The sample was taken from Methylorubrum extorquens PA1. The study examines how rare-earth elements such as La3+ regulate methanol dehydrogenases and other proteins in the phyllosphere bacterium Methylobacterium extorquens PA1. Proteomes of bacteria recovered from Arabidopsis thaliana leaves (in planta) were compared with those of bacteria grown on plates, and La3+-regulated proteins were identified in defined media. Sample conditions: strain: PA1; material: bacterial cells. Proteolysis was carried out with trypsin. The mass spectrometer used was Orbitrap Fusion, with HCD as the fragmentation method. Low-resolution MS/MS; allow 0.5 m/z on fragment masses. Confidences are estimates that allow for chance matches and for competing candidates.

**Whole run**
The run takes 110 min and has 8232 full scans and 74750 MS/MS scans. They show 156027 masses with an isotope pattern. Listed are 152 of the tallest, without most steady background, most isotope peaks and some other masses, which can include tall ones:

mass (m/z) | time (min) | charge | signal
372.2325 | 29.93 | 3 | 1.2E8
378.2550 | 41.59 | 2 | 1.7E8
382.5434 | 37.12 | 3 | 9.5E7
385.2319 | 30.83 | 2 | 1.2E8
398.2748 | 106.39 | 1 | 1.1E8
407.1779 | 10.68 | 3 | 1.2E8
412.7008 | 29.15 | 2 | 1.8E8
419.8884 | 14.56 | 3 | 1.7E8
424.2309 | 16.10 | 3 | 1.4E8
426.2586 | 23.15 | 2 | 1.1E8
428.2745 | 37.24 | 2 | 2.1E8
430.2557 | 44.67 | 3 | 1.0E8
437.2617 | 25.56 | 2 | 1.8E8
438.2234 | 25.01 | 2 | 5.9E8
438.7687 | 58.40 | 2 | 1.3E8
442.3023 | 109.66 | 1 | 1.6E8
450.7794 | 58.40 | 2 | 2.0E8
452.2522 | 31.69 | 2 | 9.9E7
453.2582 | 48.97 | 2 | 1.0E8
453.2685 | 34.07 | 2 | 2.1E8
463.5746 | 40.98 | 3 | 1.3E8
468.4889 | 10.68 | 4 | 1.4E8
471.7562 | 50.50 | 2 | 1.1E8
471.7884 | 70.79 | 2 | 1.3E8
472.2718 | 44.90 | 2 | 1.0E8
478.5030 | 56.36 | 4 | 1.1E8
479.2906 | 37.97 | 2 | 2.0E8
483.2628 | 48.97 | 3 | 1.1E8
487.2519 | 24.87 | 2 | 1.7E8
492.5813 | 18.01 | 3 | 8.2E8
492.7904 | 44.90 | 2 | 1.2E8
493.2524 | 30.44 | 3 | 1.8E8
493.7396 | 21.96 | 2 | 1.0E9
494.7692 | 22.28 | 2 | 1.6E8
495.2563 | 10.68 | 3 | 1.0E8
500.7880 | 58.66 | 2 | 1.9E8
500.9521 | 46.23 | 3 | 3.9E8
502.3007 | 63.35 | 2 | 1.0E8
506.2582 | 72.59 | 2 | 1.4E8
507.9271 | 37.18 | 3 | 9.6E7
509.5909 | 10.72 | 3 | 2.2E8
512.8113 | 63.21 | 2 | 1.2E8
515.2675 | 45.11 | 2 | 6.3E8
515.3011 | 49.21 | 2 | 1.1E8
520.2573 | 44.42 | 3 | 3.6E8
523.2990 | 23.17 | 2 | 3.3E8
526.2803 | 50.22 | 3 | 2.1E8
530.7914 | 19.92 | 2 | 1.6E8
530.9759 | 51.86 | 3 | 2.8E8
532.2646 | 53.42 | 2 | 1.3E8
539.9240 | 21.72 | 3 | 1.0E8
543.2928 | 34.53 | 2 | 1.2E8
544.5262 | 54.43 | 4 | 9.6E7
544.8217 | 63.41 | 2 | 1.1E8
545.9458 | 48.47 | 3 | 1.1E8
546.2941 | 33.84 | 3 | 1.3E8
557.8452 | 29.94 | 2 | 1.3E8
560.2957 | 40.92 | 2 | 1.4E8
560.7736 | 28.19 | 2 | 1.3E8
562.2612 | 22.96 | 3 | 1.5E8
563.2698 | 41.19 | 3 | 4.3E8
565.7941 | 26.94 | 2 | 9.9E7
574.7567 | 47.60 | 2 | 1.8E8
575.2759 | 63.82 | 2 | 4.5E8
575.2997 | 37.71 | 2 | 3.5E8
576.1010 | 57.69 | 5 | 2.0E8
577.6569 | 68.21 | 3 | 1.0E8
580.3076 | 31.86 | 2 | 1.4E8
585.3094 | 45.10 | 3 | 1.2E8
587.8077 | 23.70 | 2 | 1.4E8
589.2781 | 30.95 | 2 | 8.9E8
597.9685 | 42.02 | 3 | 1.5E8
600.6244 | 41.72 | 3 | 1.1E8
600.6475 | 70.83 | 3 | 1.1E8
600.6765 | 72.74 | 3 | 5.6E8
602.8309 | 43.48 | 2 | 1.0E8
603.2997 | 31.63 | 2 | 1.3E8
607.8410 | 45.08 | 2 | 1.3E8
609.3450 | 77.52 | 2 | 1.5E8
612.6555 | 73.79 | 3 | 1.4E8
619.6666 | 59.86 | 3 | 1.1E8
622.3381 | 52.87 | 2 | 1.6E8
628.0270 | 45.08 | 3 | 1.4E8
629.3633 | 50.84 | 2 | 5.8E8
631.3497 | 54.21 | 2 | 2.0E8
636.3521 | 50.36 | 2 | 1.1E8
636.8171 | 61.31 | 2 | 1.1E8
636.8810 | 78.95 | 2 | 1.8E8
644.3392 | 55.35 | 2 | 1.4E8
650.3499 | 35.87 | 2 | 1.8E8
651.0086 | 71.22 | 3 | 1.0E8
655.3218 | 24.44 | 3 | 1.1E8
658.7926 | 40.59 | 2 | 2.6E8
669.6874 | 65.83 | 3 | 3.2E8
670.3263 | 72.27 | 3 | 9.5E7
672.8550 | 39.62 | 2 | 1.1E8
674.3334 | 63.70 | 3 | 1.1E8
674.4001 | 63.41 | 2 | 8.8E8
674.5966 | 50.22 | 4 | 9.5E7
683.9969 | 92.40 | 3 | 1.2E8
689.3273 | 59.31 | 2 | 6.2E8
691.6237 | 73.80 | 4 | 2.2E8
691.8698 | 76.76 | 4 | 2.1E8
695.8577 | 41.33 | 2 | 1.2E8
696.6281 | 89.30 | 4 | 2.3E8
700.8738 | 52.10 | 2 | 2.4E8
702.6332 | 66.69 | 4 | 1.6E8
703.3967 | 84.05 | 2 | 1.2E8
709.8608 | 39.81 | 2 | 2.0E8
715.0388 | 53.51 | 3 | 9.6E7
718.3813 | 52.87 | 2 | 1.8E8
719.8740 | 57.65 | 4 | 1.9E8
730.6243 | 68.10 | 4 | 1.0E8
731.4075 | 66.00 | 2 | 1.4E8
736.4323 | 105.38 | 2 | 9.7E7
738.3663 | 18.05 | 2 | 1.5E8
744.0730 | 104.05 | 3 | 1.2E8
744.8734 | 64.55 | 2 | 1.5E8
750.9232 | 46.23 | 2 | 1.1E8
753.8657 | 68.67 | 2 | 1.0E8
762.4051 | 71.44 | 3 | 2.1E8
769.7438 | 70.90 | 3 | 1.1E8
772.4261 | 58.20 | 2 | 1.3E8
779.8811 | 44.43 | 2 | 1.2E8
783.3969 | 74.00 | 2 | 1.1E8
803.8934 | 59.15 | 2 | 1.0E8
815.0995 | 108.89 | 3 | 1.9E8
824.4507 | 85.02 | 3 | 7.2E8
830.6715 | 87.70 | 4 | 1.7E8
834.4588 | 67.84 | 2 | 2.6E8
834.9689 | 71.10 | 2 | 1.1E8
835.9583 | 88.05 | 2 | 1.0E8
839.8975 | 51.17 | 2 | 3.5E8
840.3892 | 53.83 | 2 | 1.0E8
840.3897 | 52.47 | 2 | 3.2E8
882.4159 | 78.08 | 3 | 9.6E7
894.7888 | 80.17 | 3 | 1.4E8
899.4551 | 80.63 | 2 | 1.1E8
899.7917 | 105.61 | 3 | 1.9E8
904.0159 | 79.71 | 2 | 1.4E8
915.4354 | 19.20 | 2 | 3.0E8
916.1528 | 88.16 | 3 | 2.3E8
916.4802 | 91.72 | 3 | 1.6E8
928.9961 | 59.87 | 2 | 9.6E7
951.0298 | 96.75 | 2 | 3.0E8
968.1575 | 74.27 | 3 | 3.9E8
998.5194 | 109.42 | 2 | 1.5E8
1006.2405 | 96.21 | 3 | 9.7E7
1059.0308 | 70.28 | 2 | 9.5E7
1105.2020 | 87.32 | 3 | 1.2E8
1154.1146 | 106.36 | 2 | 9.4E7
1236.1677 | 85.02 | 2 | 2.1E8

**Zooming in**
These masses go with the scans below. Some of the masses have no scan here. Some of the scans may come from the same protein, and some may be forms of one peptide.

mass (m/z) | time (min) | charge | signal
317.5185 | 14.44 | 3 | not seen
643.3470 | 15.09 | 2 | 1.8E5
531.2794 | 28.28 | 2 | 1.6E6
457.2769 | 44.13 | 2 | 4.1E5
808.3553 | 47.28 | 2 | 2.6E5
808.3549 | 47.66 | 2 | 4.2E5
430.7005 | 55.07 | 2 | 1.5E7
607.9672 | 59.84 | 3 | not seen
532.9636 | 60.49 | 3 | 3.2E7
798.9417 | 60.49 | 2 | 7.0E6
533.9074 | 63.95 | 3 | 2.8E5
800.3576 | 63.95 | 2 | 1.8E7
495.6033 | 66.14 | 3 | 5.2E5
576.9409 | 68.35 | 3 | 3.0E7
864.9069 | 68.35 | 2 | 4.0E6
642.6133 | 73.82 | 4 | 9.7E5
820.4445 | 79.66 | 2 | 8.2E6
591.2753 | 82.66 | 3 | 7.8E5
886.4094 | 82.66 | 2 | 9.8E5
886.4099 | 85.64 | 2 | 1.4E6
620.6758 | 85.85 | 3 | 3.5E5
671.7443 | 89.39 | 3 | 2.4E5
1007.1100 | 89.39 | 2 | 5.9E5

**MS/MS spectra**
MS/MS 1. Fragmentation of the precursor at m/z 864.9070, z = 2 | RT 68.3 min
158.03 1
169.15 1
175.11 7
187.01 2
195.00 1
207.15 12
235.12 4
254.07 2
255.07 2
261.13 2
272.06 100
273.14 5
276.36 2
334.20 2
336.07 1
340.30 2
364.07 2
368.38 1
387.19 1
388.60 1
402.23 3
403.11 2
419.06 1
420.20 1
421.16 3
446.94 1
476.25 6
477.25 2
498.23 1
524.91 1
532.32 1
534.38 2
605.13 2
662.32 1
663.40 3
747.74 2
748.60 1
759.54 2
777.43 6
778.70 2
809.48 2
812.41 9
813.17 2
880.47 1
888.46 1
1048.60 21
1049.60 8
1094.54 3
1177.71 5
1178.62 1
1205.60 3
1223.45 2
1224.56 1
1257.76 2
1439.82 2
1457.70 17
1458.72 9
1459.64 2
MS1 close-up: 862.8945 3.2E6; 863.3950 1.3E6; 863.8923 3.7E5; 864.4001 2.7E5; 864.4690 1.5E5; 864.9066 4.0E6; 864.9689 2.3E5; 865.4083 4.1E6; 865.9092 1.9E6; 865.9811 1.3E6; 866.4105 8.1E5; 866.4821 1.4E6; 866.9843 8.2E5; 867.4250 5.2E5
First choice: SFEGMEPAAFFKDPR
Certainty: 0.99
Protein: STAS/SEC14 domain-containing protein (BK022_08725, A0A1S1P1V3, Methylorubrum extorquens)
Peak labels: {"y1": 175.11, "a2": 207.15, "b2": 235.12, "y2-NH3": 255.07, "y2": 272.06, "y3": 387.19, "b4": 421.16, "y8(2+)": 476.25, "b6-H2O": 663.40, "y13(2+)": 747.74, "y6": 809.48, "y14-H2O(2+)": 812.41, "y9": 1048.60, "y10": 1177.71, "y10 isotope": 1178.62, "b13": 1457.70, "b13 isotope": 1458.72}

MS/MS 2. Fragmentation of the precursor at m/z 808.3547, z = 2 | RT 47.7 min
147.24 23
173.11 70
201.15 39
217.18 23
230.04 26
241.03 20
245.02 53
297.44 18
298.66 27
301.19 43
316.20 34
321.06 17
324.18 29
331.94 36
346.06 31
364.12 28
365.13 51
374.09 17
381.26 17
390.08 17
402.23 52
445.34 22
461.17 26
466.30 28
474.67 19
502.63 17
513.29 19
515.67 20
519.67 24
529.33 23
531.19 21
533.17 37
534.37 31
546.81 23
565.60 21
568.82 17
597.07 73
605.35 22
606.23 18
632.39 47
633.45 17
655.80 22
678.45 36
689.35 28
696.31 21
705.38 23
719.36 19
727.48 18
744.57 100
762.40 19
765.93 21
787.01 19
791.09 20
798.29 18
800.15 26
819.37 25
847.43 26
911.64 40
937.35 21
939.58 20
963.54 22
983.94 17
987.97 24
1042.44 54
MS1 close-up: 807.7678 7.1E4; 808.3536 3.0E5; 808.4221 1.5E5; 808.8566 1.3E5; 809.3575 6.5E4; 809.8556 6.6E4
First choice: ISDEEMNTVMTAM(ox)K
Certainty: 0.98
Protein: STAS/SEC14 domain-containing protein (BK022_08725, A0A1S1P1V3, Methylorubrum extorquens)
Peak labels: {"y1": 147.24, "a2": 173.11, "b2": 201.15, "b3": 316.20, "y3": 365.13, "b4": 445.34, "y4": 466.30, "y5": 597.07, "y6": 696.31, "b6": 705.38, "b7": 819.37, "y8": 911.64, "y9": 1042.44}

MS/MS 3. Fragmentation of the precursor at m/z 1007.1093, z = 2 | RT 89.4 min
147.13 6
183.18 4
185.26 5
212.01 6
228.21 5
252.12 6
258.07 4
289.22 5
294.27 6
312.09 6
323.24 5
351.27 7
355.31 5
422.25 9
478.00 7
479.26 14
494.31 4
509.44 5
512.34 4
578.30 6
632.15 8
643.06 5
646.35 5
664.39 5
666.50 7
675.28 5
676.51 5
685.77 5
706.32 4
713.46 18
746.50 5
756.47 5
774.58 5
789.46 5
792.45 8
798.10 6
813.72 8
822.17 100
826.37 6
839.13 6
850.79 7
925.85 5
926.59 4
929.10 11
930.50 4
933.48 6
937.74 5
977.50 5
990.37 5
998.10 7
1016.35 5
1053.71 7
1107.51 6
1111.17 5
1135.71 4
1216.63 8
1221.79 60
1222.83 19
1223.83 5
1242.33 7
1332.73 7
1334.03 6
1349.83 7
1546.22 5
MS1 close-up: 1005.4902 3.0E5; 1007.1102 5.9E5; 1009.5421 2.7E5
First choice: LTVGPPVQPAGAVLPLTLAAK
Certainty: 0.99
Protein: AsmA family protein (KEC54_01355, A0AAX3WFV3, Methylorubrum extorquens)
Peak labels: {"y1": 147.13, "y3": 289.22, "b7-H2O": 646.35, "b7": 664.39, "y7": 713.46, "b8-H2O": 774.58, "b8": 792.45, "y17(2+)": 822.17, "precursor-H2O(2+)": 998.10, "y11": 1053.71, "y13": 1221.79, "y13 isotope": 1222.83, "y14-NH3": 1332.73, "y14": 1349.83}

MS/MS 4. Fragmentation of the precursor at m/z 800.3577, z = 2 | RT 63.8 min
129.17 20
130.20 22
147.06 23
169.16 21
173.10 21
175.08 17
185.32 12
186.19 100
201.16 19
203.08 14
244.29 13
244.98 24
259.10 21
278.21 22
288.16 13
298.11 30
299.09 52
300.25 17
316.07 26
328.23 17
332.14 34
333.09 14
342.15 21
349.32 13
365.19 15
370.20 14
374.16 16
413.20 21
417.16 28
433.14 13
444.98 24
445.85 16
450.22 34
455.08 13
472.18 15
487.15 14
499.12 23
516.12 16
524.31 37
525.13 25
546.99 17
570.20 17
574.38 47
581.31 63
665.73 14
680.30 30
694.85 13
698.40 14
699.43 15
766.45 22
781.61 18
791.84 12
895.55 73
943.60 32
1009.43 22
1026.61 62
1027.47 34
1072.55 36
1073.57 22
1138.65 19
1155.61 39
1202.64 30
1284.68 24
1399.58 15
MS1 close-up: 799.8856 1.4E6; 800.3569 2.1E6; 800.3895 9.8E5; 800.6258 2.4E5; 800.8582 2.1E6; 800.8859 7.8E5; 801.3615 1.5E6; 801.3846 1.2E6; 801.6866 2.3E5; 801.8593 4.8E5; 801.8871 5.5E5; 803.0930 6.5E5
Relative to scan 2, this peptide measures about 15.99 Da lighter. The peaks in common include scan 2's b2, b3, b4 and y1. Shifted by that mass: that scan's y3 to 349.32, y4 to 450.22, y5 to 581.31, y6 to 680.30, y8 to 895.55.
First choice: ISDEEMNTVMTAMK
Certainty: 0.99
Protein: STAS/SEC14 domain-containing protein (BK022_08725, A0A1S1P1V3, Methylorubrum extorquens)
Peak labels: {"y1-H2O": 129.17, "y1-NH3": 130.20, "y1": 147.06, "a2": 173.10, "b2": 201.16, "y2": 278.21, "a3": 288.16, "b3-H2O": 298.11, "b3": 316.07, "y3": 349.32, "a4": 417.16, "y4-NH3": 433.14, "b4": 444.98, "y4": 450.22, "b5": 574.38, "y5": 581.31, "y6": 680.30, "y7": 781.61, "y8": 895.55, "y9-NH3": 1009.43, "y9": 1026.61, "y9 isotope": 1027.47, "y10": 1155.61, "y11": 1284.68, "y12": 1399.58}

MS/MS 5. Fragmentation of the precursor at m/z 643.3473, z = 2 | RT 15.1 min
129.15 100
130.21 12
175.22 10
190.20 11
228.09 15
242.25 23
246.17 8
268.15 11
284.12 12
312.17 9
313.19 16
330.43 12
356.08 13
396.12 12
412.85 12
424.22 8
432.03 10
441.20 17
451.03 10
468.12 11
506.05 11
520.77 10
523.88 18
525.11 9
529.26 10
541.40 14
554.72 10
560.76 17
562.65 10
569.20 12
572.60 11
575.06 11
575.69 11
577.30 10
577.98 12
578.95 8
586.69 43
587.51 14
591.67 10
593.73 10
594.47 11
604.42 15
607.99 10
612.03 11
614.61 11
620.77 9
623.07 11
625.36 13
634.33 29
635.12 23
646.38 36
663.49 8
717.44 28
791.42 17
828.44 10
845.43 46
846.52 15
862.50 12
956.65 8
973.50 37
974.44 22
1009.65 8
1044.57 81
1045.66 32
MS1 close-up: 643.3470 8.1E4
First choice: IKAQQAAEEAAR
Certainty: 0.50
Other contenders: LKAQQAAEEAAR (prob. 0.50)
I/L variants: identical fragment masses.
Protein: AsmA family protein (KEC54_01355, A0AAX3WFV3, Methylorubrum extorquens)
Peak labels (first sequence): {"y1": 175.22, "b2": 242.25, "y2": 246.17, "b3": 313.19, "b4-NH3": 424.22, "b4": 441.20, "a5": 541.40, "y11(2+)": 586.69, "precursor-H2O(2+)": 634.33, "y6": 646.38, "y7": 717.44, "y8-NH3": 828.44, "y8": 845.43, "y8 isotope": 846.52, "y9": 973.50, "y9 isotope": 974.44, "y10": 1044.57, "y10 isotope": 1045.66}

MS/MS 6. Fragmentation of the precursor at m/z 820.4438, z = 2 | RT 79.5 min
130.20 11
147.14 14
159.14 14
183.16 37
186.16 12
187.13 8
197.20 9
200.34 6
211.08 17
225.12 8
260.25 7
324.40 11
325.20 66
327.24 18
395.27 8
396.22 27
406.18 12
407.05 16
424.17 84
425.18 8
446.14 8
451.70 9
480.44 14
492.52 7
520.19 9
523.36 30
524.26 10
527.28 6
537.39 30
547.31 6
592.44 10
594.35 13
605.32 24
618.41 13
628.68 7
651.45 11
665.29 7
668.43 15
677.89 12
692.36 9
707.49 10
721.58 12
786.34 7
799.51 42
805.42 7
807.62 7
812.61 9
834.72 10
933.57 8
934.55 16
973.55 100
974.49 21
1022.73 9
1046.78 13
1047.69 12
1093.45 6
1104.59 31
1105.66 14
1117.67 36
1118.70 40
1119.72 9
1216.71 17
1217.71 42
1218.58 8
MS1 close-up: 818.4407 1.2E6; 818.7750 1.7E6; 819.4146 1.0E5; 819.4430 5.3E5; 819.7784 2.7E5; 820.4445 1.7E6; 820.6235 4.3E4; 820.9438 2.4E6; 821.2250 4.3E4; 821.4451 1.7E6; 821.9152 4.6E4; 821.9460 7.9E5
First choice: (carb)-GVSHVALVTDATWLK
Certainty: 0.80
Other contenders: something unlisted (prob. 0.20)
Protein: STAS/SEC14 domain-containing protein (BK022_08725, A0A1S1P1V3, Methylorubrum extorquens), if the peptide is right
Peak labels: {"y1-NH3": 130.20, "y1": 147.14, "W immonium": 159.14, "b2": 200.34, "y2": 260.25, "a4": 396.22, "b4-H2O": 406.18, "b4": 424.17, "b4 isotope": 425.18, "b5": 523.36, "b5 isotope": 524.26, "y4": 547.31, "b6": 594.35, "y5": 618.41, "b7": 707.49, "y8": 933.57, "b11": 1093.45, "y10": 1117.67, "y11": 1216.71}

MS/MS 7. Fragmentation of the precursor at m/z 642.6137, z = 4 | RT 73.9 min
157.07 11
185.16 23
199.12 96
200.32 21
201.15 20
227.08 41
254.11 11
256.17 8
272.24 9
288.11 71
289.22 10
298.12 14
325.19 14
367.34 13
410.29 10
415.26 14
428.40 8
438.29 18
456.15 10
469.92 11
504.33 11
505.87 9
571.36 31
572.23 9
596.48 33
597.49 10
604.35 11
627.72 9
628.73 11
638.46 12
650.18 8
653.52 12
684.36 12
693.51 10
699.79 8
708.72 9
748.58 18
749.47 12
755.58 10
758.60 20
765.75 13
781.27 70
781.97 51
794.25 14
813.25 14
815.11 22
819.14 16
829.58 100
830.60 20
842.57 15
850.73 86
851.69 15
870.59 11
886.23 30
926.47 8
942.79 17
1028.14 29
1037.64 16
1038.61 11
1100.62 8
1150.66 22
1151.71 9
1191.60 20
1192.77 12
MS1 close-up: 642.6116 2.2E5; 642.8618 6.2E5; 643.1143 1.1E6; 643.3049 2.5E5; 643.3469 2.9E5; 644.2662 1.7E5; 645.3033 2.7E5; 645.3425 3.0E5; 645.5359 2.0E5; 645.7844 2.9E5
First choice: LLSDALRPAGGIVLPSHDALPADIR
Certainty: 0.90
Protein: RNA polymerase sigma factor 70 region 1.1 domain-containing protein (BK022_15275, A0A1S1P3X4, Methylorubrum extorquens)
Peak labels: {"y1-H2O": 157.07, "a2": 199.12, "b2": 227.08, "y2": 288.11, "y4-H2O": 456.15, "y9(2+)": 504.33, "y5": 571.36, "y5 isotope": 572.23, "y11(2+)": 596.48, "precursor-H2O(4+)": 638.46, "y6": 684.36, "y7": 755.58, "b16(2+) or y23(3+)": 781.27, "y8": 870.59, "b19(2+)": 942.79, "y11": 1191.60, "y11 isotope": 1192.77}

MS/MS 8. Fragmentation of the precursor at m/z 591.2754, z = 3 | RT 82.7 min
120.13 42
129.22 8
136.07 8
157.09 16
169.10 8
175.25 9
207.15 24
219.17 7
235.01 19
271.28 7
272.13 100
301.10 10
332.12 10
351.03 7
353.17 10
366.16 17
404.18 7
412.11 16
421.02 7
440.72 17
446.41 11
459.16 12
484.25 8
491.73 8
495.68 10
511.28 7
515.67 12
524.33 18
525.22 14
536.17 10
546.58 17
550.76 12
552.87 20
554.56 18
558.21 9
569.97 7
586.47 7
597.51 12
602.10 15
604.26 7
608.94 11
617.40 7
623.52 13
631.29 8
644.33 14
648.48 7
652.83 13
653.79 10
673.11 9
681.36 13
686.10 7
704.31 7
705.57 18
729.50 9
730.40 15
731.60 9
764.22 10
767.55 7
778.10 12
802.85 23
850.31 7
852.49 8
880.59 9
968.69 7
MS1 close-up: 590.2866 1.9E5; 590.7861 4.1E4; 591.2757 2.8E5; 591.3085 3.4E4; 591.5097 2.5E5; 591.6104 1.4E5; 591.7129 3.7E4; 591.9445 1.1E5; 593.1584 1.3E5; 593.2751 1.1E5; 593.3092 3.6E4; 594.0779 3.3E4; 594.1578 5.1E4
Compared with scan 1, this peptide measures about 43.00 Da heavier. The peaks in common include that scan's b2, b4, y1 and y2. Moved by the same mass: that scan's y6 to 852.49.
First choice: SFEGMEPAAFFK(carb)DPR
Certainty: 0.90
Protein: STAS/SEC14 domain-containing protein (BK022_08725, A0A1S1P1V3, Methylorubrum extorquens)
Peak labels: {"F immonium": 120.13, "y1-H2O": 157.09, "y1": 175.25, "a2": 207.15, "b2": 235.01, "y2": 272.13, "y5(2+)": 353.17, "b4": 421.02, "y9(2+)": 546.58, "y4": 558.21, "b6": 681.36, "b7": 778.10, "y6": 852.49}

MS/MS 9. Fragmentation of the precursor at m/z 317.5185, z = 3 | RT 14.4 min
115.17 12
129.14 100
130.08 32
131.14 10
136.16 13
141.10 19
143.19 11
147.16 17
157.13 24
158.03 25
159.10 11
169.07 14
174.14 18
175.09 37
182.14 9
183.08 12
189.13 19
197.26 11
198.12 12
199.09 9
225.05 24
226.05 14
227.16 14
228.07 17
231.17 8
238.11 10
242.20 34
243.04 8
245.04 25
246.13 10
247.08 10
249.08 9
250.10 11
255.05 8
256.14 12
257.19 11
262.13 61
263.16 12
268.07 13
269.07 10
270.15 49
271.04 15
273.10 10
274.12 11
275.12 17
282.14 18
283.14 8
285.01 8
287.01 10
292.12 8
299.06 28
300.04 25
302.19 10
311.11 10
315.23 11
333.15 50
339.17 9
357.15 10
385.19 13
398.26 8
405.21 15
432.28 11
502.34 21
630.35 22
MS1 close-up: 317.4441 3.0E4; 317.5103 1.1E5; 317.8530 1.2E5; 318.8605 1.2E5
First choice: KYINVASR
Certainty: 0.99
Protein: PTS fructose transporter subunit IIA (BK022_20445, A0A1S1P2A8, Methylorubrum extorquens)
Peak labels: {"Y immonium": 136.16, "y1": 175.09, "y2": 262.13, "b2-H2O or y5(2+)": 274.12, "b2": 292.12, "y3": 333.15, "b3": 405.21, "y4": 432.28}

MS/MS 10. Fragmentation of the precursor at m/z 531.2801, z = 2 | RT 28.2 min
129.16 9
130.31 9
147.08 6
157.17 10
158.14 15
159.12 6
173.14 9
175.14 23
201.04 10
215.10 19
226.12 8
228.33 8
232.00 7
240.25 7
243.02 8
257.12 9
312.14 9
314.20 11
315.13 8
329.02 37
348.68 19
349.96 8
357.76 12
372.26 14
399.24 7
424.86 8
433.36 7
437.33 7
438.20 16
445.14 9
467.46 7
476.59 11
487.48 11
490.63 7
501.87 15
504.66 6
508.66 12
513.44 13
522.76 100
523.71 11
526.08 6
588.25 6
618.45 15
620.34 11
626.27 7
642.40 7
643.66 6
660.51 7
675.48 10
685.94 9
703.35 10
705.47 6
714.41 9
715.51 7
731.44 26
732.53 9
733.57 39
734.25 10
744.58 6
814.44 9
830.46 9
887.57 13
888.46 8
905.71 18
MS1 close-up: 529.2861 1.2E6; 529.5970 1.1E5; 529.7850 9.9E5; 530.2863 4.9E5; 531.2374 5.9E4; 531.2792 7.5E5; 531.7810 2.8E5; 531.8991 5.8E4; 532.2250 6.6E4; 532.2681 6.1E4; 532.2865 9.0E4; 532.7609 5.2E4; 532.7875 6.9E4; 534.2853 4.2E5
First choice: RGDIMSAVGR
Certainty: 0.99
Protein: PTS fructose transporter subunit IIA (BK022_20445, A0A1S1P2A8, Methylorubrum extorquens)
Peak labels: {"a1": 129.16, "y1-H2O": 157.17, "y1-NH3": 158.14, "y1": 175.14, "y2-NH3": 215.10, "b3-NH3": 312.14, "y3-NH3": 314.20, "b3": 329.02, "y8(2+)": 424.86, "precursor-H2O(2+)": 522.76, "y6": 620.34, "b6-H2O": 642.40, "b6": 660.51, "b7-NH3": 714.41, "b7": 731.44, "b7 isotope": 732.53, "y7": 733.57, "b8": 830.46, "b9": 887.57, "y9": 905.71}

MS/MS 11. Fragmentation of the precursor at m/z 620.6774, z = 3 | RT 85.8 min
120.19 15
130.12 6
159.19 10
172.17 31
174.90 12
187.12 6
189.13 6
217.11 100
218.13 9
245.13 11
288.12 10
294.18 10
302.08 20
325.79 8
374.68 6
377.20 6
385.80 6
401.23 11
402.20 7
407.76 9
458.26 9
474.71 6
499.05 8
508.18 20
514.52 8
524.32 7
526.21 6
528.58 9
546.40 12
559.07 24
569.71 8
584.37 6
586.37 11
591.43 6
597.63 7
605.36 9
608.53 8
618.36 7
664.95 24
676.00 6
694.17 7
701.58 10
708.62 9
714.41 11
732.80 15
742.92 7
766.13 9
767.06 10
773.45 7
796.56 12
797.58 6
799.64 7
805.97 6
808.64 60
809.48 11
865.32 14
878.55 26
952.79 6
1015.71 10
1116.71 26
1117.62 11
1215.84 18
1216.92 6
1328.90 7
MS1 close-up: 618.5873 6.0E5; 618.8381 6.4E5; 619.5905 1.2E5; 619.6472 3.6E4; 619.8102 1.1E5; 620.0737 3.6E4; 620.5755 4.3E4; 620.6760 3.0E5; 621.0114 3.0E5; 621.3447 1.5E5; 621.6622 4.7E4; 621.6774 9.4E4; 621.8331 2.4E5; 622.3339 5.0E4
First choice: MIGMVLVTHGLLATEFK
Certainty: 0.99
Protein: PTS fructose transporter subunit IIA (BK022_20445, A0A1S1P2A8, Methylorubrum extorquens)
Peak labels: {"F immonium": 120.19, "y1-NH3": 130.12, "a2": 217.11, "b2": 245.13, "y2": 294.18, "b3": 302.08, "y9(2+)": 508.18, "y4": 524.32, "y10(2+)": 559.07, "y11(2+)": 608.53, "y12(2+)": 664.95, "y6": 708.62, "y13(2+)": 714.41, "y15-H2O(2+)": 799.64, "y15(2+)": 808.64, "y16(2+)": 865.32, "y8": 878.55, "y9": 1015.71, "y10": 1116.71, "y10 isotope": 1117.62, "y11": 1215.84, "y11 isotope": 1216.92, "y12": 1328.90}

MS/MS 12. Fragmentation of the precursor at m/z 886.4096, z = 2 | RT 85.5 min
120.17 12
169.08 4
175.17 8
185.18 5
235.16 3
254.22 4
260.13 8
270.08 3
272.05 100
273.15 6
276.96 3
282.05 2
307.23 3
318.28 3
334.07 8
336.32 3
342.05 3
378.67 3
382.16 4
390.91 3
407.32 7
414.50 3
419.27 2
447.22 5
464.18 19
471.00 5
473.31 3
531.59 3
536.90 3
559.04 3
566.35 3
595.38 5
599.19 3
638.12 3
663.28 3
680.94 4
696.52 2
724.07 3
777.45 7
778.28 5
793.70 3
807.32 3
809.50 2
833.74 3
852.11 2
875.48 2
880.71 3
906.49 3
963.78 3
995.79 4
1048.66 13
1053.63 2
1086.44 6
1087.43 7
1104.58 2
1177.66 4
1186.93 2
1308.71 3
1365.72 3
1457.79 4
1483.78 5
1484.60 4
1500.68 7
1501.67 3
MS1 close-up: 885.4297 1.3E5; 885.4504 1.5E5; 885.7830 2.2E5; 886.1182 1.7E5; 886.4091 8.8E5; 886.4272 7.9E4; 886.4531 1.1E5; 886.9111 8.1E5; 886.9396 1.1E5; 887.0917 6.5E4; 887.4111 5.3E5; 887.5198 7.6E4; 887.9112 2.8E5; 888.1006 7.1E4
Relative to scan 1, the neutral mass is about 43.01 Da heavier. Recurring here: that scan's y1, y2, y6, y9 and y10. Shifted by that mass: scan 1's b4 to 464.18, b13 to 1500.68.
First choice: (carb)-SFEGMEPAAFFKDPR
Certainty: 0.90
Protein: STAS/SEC14 domain-containing protein (BK022_08725, A0A1S1P1V3, Methylorubrum extorquens)
Peak labels: {"F immonium": 120.17, "y1": 175.17, "y2-H2O": 254.22, "b2-H2O": 260.13, "y2": 272.05, "b3": 407.32, "b4": 464.18, "b5": 595.38, "y6": 809.50, "y9": 1048.66, "y10": 1177.66, "y11": 1308.71, "y12": 1365.72, "b13": 1500.68, "b13 isotope": 1501.67}

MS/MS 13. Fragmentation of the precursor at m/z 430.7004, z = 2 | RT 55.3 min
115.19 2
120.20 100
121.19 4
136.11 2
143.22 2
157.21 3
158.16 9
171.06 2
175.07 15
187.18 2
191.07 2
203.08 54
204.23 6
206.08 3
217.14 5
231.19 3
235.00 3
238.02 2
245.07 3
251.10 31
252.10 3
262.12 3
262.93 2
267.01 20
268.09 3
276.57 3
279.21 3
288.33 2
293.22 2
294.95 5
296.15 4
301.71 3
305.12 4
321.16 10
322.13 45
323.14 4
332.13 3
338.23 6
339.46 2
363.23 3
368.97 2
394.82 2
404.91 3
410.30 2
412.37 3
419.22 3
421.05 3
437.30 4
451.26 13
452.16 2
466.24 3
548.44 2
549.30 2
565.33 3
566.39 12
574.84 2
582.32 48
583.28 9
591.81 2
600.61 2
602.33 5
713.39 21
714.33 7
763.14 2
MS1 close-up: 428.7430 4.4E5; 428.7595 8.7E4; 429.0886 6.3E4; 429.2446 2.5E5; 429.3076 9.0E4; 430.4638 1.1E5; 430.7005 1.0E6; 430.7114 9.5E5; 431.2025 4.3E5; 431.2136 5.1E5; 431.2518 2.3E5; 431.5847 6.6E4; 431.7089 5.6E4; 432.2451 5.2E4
First choice: no confident match

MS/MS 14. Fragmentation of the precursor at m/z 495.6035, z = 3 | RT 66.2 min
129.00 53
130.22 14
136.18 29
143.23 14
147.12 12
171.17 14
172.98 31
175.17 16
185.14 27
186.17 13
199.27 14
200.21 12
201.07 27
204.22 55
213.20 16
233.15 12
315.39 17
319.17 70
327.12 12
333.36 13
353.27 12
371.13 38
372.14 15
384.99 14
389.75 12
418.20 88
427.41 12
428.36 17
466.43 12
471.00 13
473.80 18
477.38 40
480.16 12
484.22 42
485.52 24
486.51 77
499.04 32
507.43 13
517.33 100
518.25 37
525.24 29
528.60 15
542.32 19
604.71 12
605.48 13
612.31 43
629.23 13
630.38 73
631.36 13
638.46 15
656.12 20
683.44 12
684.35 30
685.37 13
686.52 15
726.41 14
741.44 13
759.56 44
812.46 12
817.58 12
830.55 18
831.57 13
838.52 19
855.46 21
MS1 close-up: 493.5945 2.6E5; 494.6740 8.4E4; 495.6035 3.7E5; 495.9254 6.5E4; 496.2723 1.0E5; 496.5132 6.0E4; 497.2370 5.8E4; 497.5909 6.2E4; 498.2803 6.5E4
First choice: K(carb)PDSAIAEIVVDGK
Certainty: 0.45
Other contenders: (carb)-KPDSAIAEIVVDGK (prob. 0.25); something unlisted (prob. 0.30)
Too few site-determining ions to place the modification firmly.
Protein: STAS/SEC14 domain-containing protein (BK022_08725, A0A1S1P1V3, Methylorubrum extorquens), if the peptide is right
Peak labels (first sequence): {"y1": 147.12, "y2": 204.22, "y3": 319.17, "y4": 418.20, "b8(2+)": 428.36, "y5": 517.33, "y5 isotope": 518.25, "b5-NH3 or b10-H2O(2+)": 525.24, "b5": 542.32, "y6": 630.38, "y6 isotope": 631.36, "b7": 726.41, "y7": 759.56, "y8": 830.55, "b8": 855.46}

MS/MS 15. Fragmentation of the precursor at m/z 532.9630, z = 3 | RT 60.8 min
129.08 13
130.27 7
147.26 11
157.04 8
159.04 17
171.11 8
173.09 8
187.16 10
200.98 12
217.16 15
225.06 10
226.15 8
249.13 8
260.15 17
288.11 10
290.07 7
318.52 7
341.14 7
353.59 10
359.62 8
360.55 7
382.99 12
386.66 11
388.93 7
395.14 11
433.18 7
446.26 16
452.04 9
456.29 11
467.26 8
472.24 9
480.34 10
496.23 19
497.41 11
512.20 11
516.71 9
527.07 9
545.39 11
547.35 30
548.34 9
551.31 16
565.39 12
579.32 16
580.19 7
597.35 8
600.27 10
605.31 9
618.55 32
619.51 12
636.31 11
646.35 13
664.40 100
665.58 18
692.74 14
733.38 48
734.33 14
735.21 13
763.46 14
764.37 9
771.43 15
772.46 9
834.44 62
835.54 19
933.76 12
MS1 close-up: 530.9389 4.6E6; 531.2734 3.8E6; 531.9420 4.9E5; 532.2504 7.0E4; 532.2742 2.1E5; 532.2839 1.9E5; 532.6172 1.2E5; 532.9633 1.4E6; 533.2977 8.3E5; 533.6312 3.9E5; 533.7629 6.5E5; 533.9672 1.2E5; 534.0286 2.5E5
First choice: GVSHVALVTDATWLK
Certainty: 0.99
Protein: STAS/SEC14 domain-containing protein (BK022_08725, A0A1S1P1V3, Methylorubrum extorquens)
Peak labels: {"a2 or y1-H2O": 129.08, "y1": 147.26, "b2": 157.04, "W immonium": 159.04, "y2": 260.15, "y3": 446.26, "y8(2+)": 467.26, "b5": 480.34, "precursor-H2O(3+)": 527.07, "y4": 547.35, "y4 isotope": 548.34, "b6": 551.31, "y5": 618.55, "y5 isotope": 619.51, "b7-H2O": 646.35, "b7": 664.40, "b7 isotope": 665.58, "y6": 733.38, "y6 isotope": 734.33, "b8": 763.46, "b8 isotope": 764.37, "y7": 834.44, "y7 isotope": 835.54}

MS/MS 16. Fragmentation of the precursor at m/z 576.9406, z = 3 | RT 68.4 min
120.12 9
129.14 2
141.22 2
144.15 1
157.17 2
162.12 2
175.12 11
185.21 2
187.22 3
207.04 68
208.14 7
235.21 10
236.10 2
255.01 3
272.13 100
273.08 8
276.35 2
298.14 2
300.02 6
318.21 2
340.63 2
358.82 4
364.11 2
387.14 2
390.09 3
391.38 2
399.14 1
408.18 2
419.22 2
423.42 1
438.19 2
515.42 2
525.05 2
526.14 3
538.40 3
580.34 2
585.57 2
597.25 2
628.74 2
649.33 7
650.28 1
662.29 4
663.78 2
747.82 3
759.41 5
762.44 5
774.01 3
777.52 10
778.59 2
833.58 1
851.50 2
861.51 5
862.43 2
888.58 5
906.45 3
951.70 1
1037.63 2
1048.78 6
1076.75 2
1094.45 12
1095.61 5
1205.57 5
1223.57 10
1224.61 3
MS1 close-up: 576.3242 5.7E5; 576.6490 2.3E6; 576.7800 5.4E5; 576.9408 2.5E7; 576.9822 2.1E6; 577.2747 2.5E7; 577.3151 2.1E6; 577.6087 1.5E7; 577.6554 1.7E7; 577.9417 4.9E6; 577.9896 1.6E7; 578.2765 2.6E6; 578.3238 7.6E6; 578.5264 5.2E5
The same neutral mass as scan 1, in a different charge state and at about the same time. The peaks in common include scan 1's b2, y1, y2 and y13(2+).
First choice: SFEGMEPAAFFKDPR
Certainty: 0.99
Protein: STAS/SEC14 domain-containing protein (BK022_08725, A0A1S1P1V3, Methylorubrum extorquens)
Peak labels: {"F immonium": 120.12, "y1-H2O": 157.17, "y1": 175.12, "a2": 207.04, "b2": 235.21, "y2": 272.13, "y5": 662.29, "y13(2+)": 747.82, "b14(2+)": 777.52}

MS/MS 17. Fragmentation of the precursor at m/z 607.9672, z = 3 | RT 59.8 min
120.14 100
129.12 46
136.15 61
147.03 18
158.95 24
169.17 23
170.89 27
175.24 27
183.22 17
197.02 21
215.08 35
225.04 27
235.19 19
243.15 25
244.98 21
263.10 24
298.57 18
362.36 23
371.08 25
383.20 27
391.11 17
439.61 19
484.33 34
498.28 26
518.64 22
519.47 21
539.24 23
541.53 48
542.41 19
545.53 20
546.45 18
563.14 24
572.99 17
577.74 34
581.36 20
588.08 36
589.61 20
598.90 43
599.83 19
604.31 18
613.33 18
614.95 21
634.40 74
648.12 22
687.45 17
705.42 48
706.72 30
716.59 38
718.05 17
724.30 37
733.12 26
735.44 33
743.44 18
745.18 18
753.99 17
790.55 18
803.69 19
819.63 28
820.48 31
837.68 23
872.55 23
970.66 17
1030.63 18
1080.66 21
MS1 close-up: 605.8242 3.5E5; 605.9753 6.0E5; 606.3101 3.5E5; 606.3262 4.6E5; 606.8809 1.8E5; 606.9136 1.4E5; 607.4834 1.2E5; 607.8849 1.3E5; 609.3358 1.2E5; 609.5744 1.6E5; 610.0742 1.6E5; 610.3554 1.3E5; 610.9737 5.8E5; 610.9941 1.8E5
First choice: ELEKIELFDADQSER
Certainty: 0.99
Protein: AsmA family protein (KEC54_01355, A0AAX3WFV3, Methylorubrum extorquens)
Peak labels: {"F immonium": 120.14, "y1": 175.24, "b2": 243.15, "y8(2+)": 484.33, "b5": 613.33, "y5": 634.40, "y6-H2O": 687.45, "y6": 705.42, "b12(2+)": 716.59, "y13(2+)": 790.55, "y7": 820.48, "y9": 1080.66}

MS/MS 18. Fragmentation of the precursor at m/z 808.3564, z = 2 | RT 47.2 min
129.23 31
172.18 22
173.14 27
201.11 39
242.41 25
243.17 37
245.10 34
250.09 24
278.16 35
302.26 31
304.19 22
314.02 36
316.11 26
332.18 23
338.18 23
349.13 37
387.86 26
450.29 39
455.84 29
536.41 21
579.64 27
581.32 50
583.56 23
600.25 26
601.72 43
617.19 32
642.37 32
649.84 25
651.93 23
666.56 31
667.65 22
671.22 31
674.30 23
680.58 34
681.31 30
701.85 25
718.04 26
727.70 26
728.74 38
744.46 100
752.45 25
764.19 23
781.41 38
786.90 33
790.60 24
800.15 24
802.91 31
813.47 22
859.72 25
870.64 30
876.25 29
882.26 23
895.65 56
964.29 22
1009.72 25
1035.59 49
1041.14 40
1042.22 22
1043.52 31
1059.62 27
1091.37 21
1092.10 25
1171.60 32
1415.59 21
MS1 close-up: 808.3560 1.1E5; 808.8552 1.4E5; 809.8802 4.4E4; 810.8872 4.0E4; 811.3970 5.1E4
Compared with scan 4, this peptide measures about 16.00 Da heavier. Recurring here: scan 4's b3, y2, y3, y4, y5, y6, y7 and y8. Moved by the same mass: scan 4's y10 to 1171.60, y12 to 1415.59.
First choice: ISDEEM(ox)NTVMTAMK
Certainty: 0.99
Protein: STAS/SEC14 domain-containing protein (BK022_08725, A0A1S1P1V3, Methylorubrum extorquens)
Peak labels: {"y1-H2O": 129.23, "a2": 173.14, "b2": 201.11, "y2": 278.16, "b3": 316.11, "y3-NH3": 332.18, "y3": 349.13, "y4": 450.29, "y5": 581.32, "y6": 680.58, "y7": 781.41, "y8": 895.65, "b9": 1035.59, "y10": 1171.60, "y12": 1415.59}

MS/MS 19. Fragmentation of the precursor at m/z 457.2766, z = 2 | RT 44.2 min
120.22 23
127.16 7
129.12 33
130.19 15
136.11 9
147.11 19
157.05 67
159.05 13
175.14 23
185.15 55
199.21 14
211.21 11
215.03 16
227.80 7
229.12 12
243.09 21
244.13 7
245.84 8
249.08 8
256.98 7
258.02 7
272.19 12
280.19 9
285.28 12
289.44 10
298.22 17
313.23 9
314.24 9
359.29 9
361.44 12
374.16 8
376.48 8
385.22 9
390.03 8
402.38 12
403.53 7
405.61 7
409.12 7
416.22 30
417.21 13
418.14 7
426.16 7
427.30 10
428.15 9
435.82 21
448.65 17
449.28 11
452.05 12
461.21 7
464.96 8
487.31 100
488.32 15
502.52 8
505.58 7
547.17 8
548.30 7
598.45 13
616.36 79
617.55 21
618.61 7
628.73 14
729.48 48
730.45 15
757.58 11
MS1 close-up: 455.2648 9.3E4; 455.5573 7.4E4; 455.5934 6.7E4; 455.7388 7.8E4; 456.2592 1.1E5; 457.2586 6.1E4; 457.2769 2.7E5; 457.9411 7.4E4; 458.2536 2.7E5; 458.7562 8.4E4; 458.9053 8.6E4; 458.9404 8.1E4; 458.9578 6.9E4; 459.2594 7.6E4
First choice: ALIEAGLAR
Certainty: 0.99
Protein: Putative UV damage endonuclease (TK0001_4469, A0A2N9AUR2, Methylorubrum extorquens)
Peak labels: {"a2 or y1-H2O": 157.05, "y1": 175.14, "b2": 185.15, "y2-NH3": 229.12, "b3-H2O": 280.19, "b3": 298.22, "y3": 359.29, "y4": 416.22, "b4": 427.30, "y5": 487.31, "y5 isotope": 488.32, "y6": 616.36, "y6 isotope": 617.55, "y7": 729.48, "y7 isotope": 730.45}

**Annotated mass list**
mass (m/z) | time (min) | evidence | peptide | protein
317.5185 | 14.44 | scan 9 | KYINVASR | PTS fructose transporter subunit IIA (A0A1S1P2A8)
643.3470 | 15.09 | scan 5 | IKAQQAAEEAAR (I or L uncertain) | AsmA family protein (A0AAX3WFV3)
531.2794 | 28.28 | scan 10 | RGDIMSAVGR | PTS fructose transporter subunit IIA (A0A1S1P2A8)
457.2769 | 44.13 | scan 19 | ALIEAGLAR | Putative UV damage endonuclease (A0A2N9AUR2)
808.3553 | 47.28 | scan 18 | ISDEEM(ox)NTVMTAMK | STAS/SEC14 domain-containing protein (A0A1S1P1V3)
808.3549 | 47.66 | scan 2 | ISDEEMNTVMTAM(ox)K | STAS/SEC14 domain-containing protein (A0A1S1P1V3)
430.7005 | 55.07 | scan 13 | unlabelled | -
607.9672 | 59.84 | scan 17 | ELEKIELFDADQSER | AsmA family protein (A0AAX3WFV3)
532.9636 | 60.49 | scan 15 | GVSHVALVTDATWLK | STAS/SEC14 domain-containing protein (A0A1S1P1V3)
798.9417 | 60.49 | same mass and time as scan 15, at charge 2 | GVSHVALVTDATWLK | STAS/SEC14 domain-containing protein (A0A1S1P1V3)
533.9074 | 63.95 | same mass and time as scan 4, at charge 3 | ISDEEMNTVMTAMK | STAS/SEC14 domain-containing protein (A0A1S1P1V3)
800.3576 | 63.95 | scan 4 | ISDEEMNTVMTAMK | STAS/SEC14 domain-containing protein (A0A1S1P1V3)
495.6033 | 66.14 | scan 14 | K(carb)PDSAIAEIVVDGK (only a guess) | STAS/SEC14 domain-containing protein (A0A1S1P1V3), if the peptide is right
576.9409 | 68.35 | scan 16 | SFEGMEPAAFFKDPR | STAS/SEC14 domain-containing protein (A0A1S1P1V3)
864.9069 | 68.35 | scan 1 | SFEGMEPAAFFKDPR | STAS/SEC14 domain-containing protein (A0A1S1P1V3)
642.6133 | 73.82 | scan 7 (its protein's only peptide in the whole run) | LLSDALRPAGGIVLPSHDALPADIR | RNA polymerase sigma factor 70 region 1.1 domain-containing protein (A0A1S1P3X4) (rests on one peptide)
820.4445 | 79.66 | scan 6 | (carb)-GVSHVALVTDATWLK (uncertain) | STAS/SEC14 domain-containing protein (A0A1S1P1V3), if the peptide is right
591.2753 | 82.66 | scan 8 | SFEGMEPAAFFK(carb)DPR | STAS/SEC14 domain-containing protein (A0A1S1P1V3)
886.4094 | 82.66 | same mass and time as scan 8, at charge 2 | SFEGMEPAAFFK(carb)DPR | STAS/SEC14 domain-containing protein (A0A1S1P1V3)
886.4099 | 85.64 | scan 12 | (carb)-SFEGMEPAAFFKDPR | STAS/SEC14 domain-containing protein (A0A1S1P1V3)
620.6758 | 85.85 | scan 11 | MIGMVLVTHGLLATEFK | PTS fructose transporter subunit IIA (A0A1S1P2A8)
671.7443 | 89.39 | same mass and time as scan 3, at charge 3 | LTVGPPVQPAGAVLPLTLAAK | AsmA family protein (A0AAX3WFV3)
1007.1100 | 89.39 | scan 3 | LTVGPPVQPAGAVLPLTLAAK | AsmA family protein (A0AAX3WFV3)

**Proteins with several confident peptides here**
- Scans 1, 2, 4, 8, 12, 15, 16 and 18: 3 peptides of STAS/SEC14 domain-containing protein (BK022_08725, A0A1S1P1V3, Methylorubrum extorquens). These scans cover residues 21-34, 51-65 and 73-87 of its 120 residues. Scans 6 and 14 may belong here too.
- Scans 3, 5 and 17: 3 peptides of AsmA family protein (KEC54_01355, A0AAX3WFV3, Methylorubrum extorquens). These scans cover residues 243-263, 1087-1101 and 1126-1137 of its 1175 residues.
- Scans 9, 10 and 11: 3 peptides of PTS fructose transporter subunit IIA (BK022_20445, A0A1S1P2A8, Methylorubrum extorquens). These scans cover residues 1-17, 45-54 and 121-128 of its 133 residues.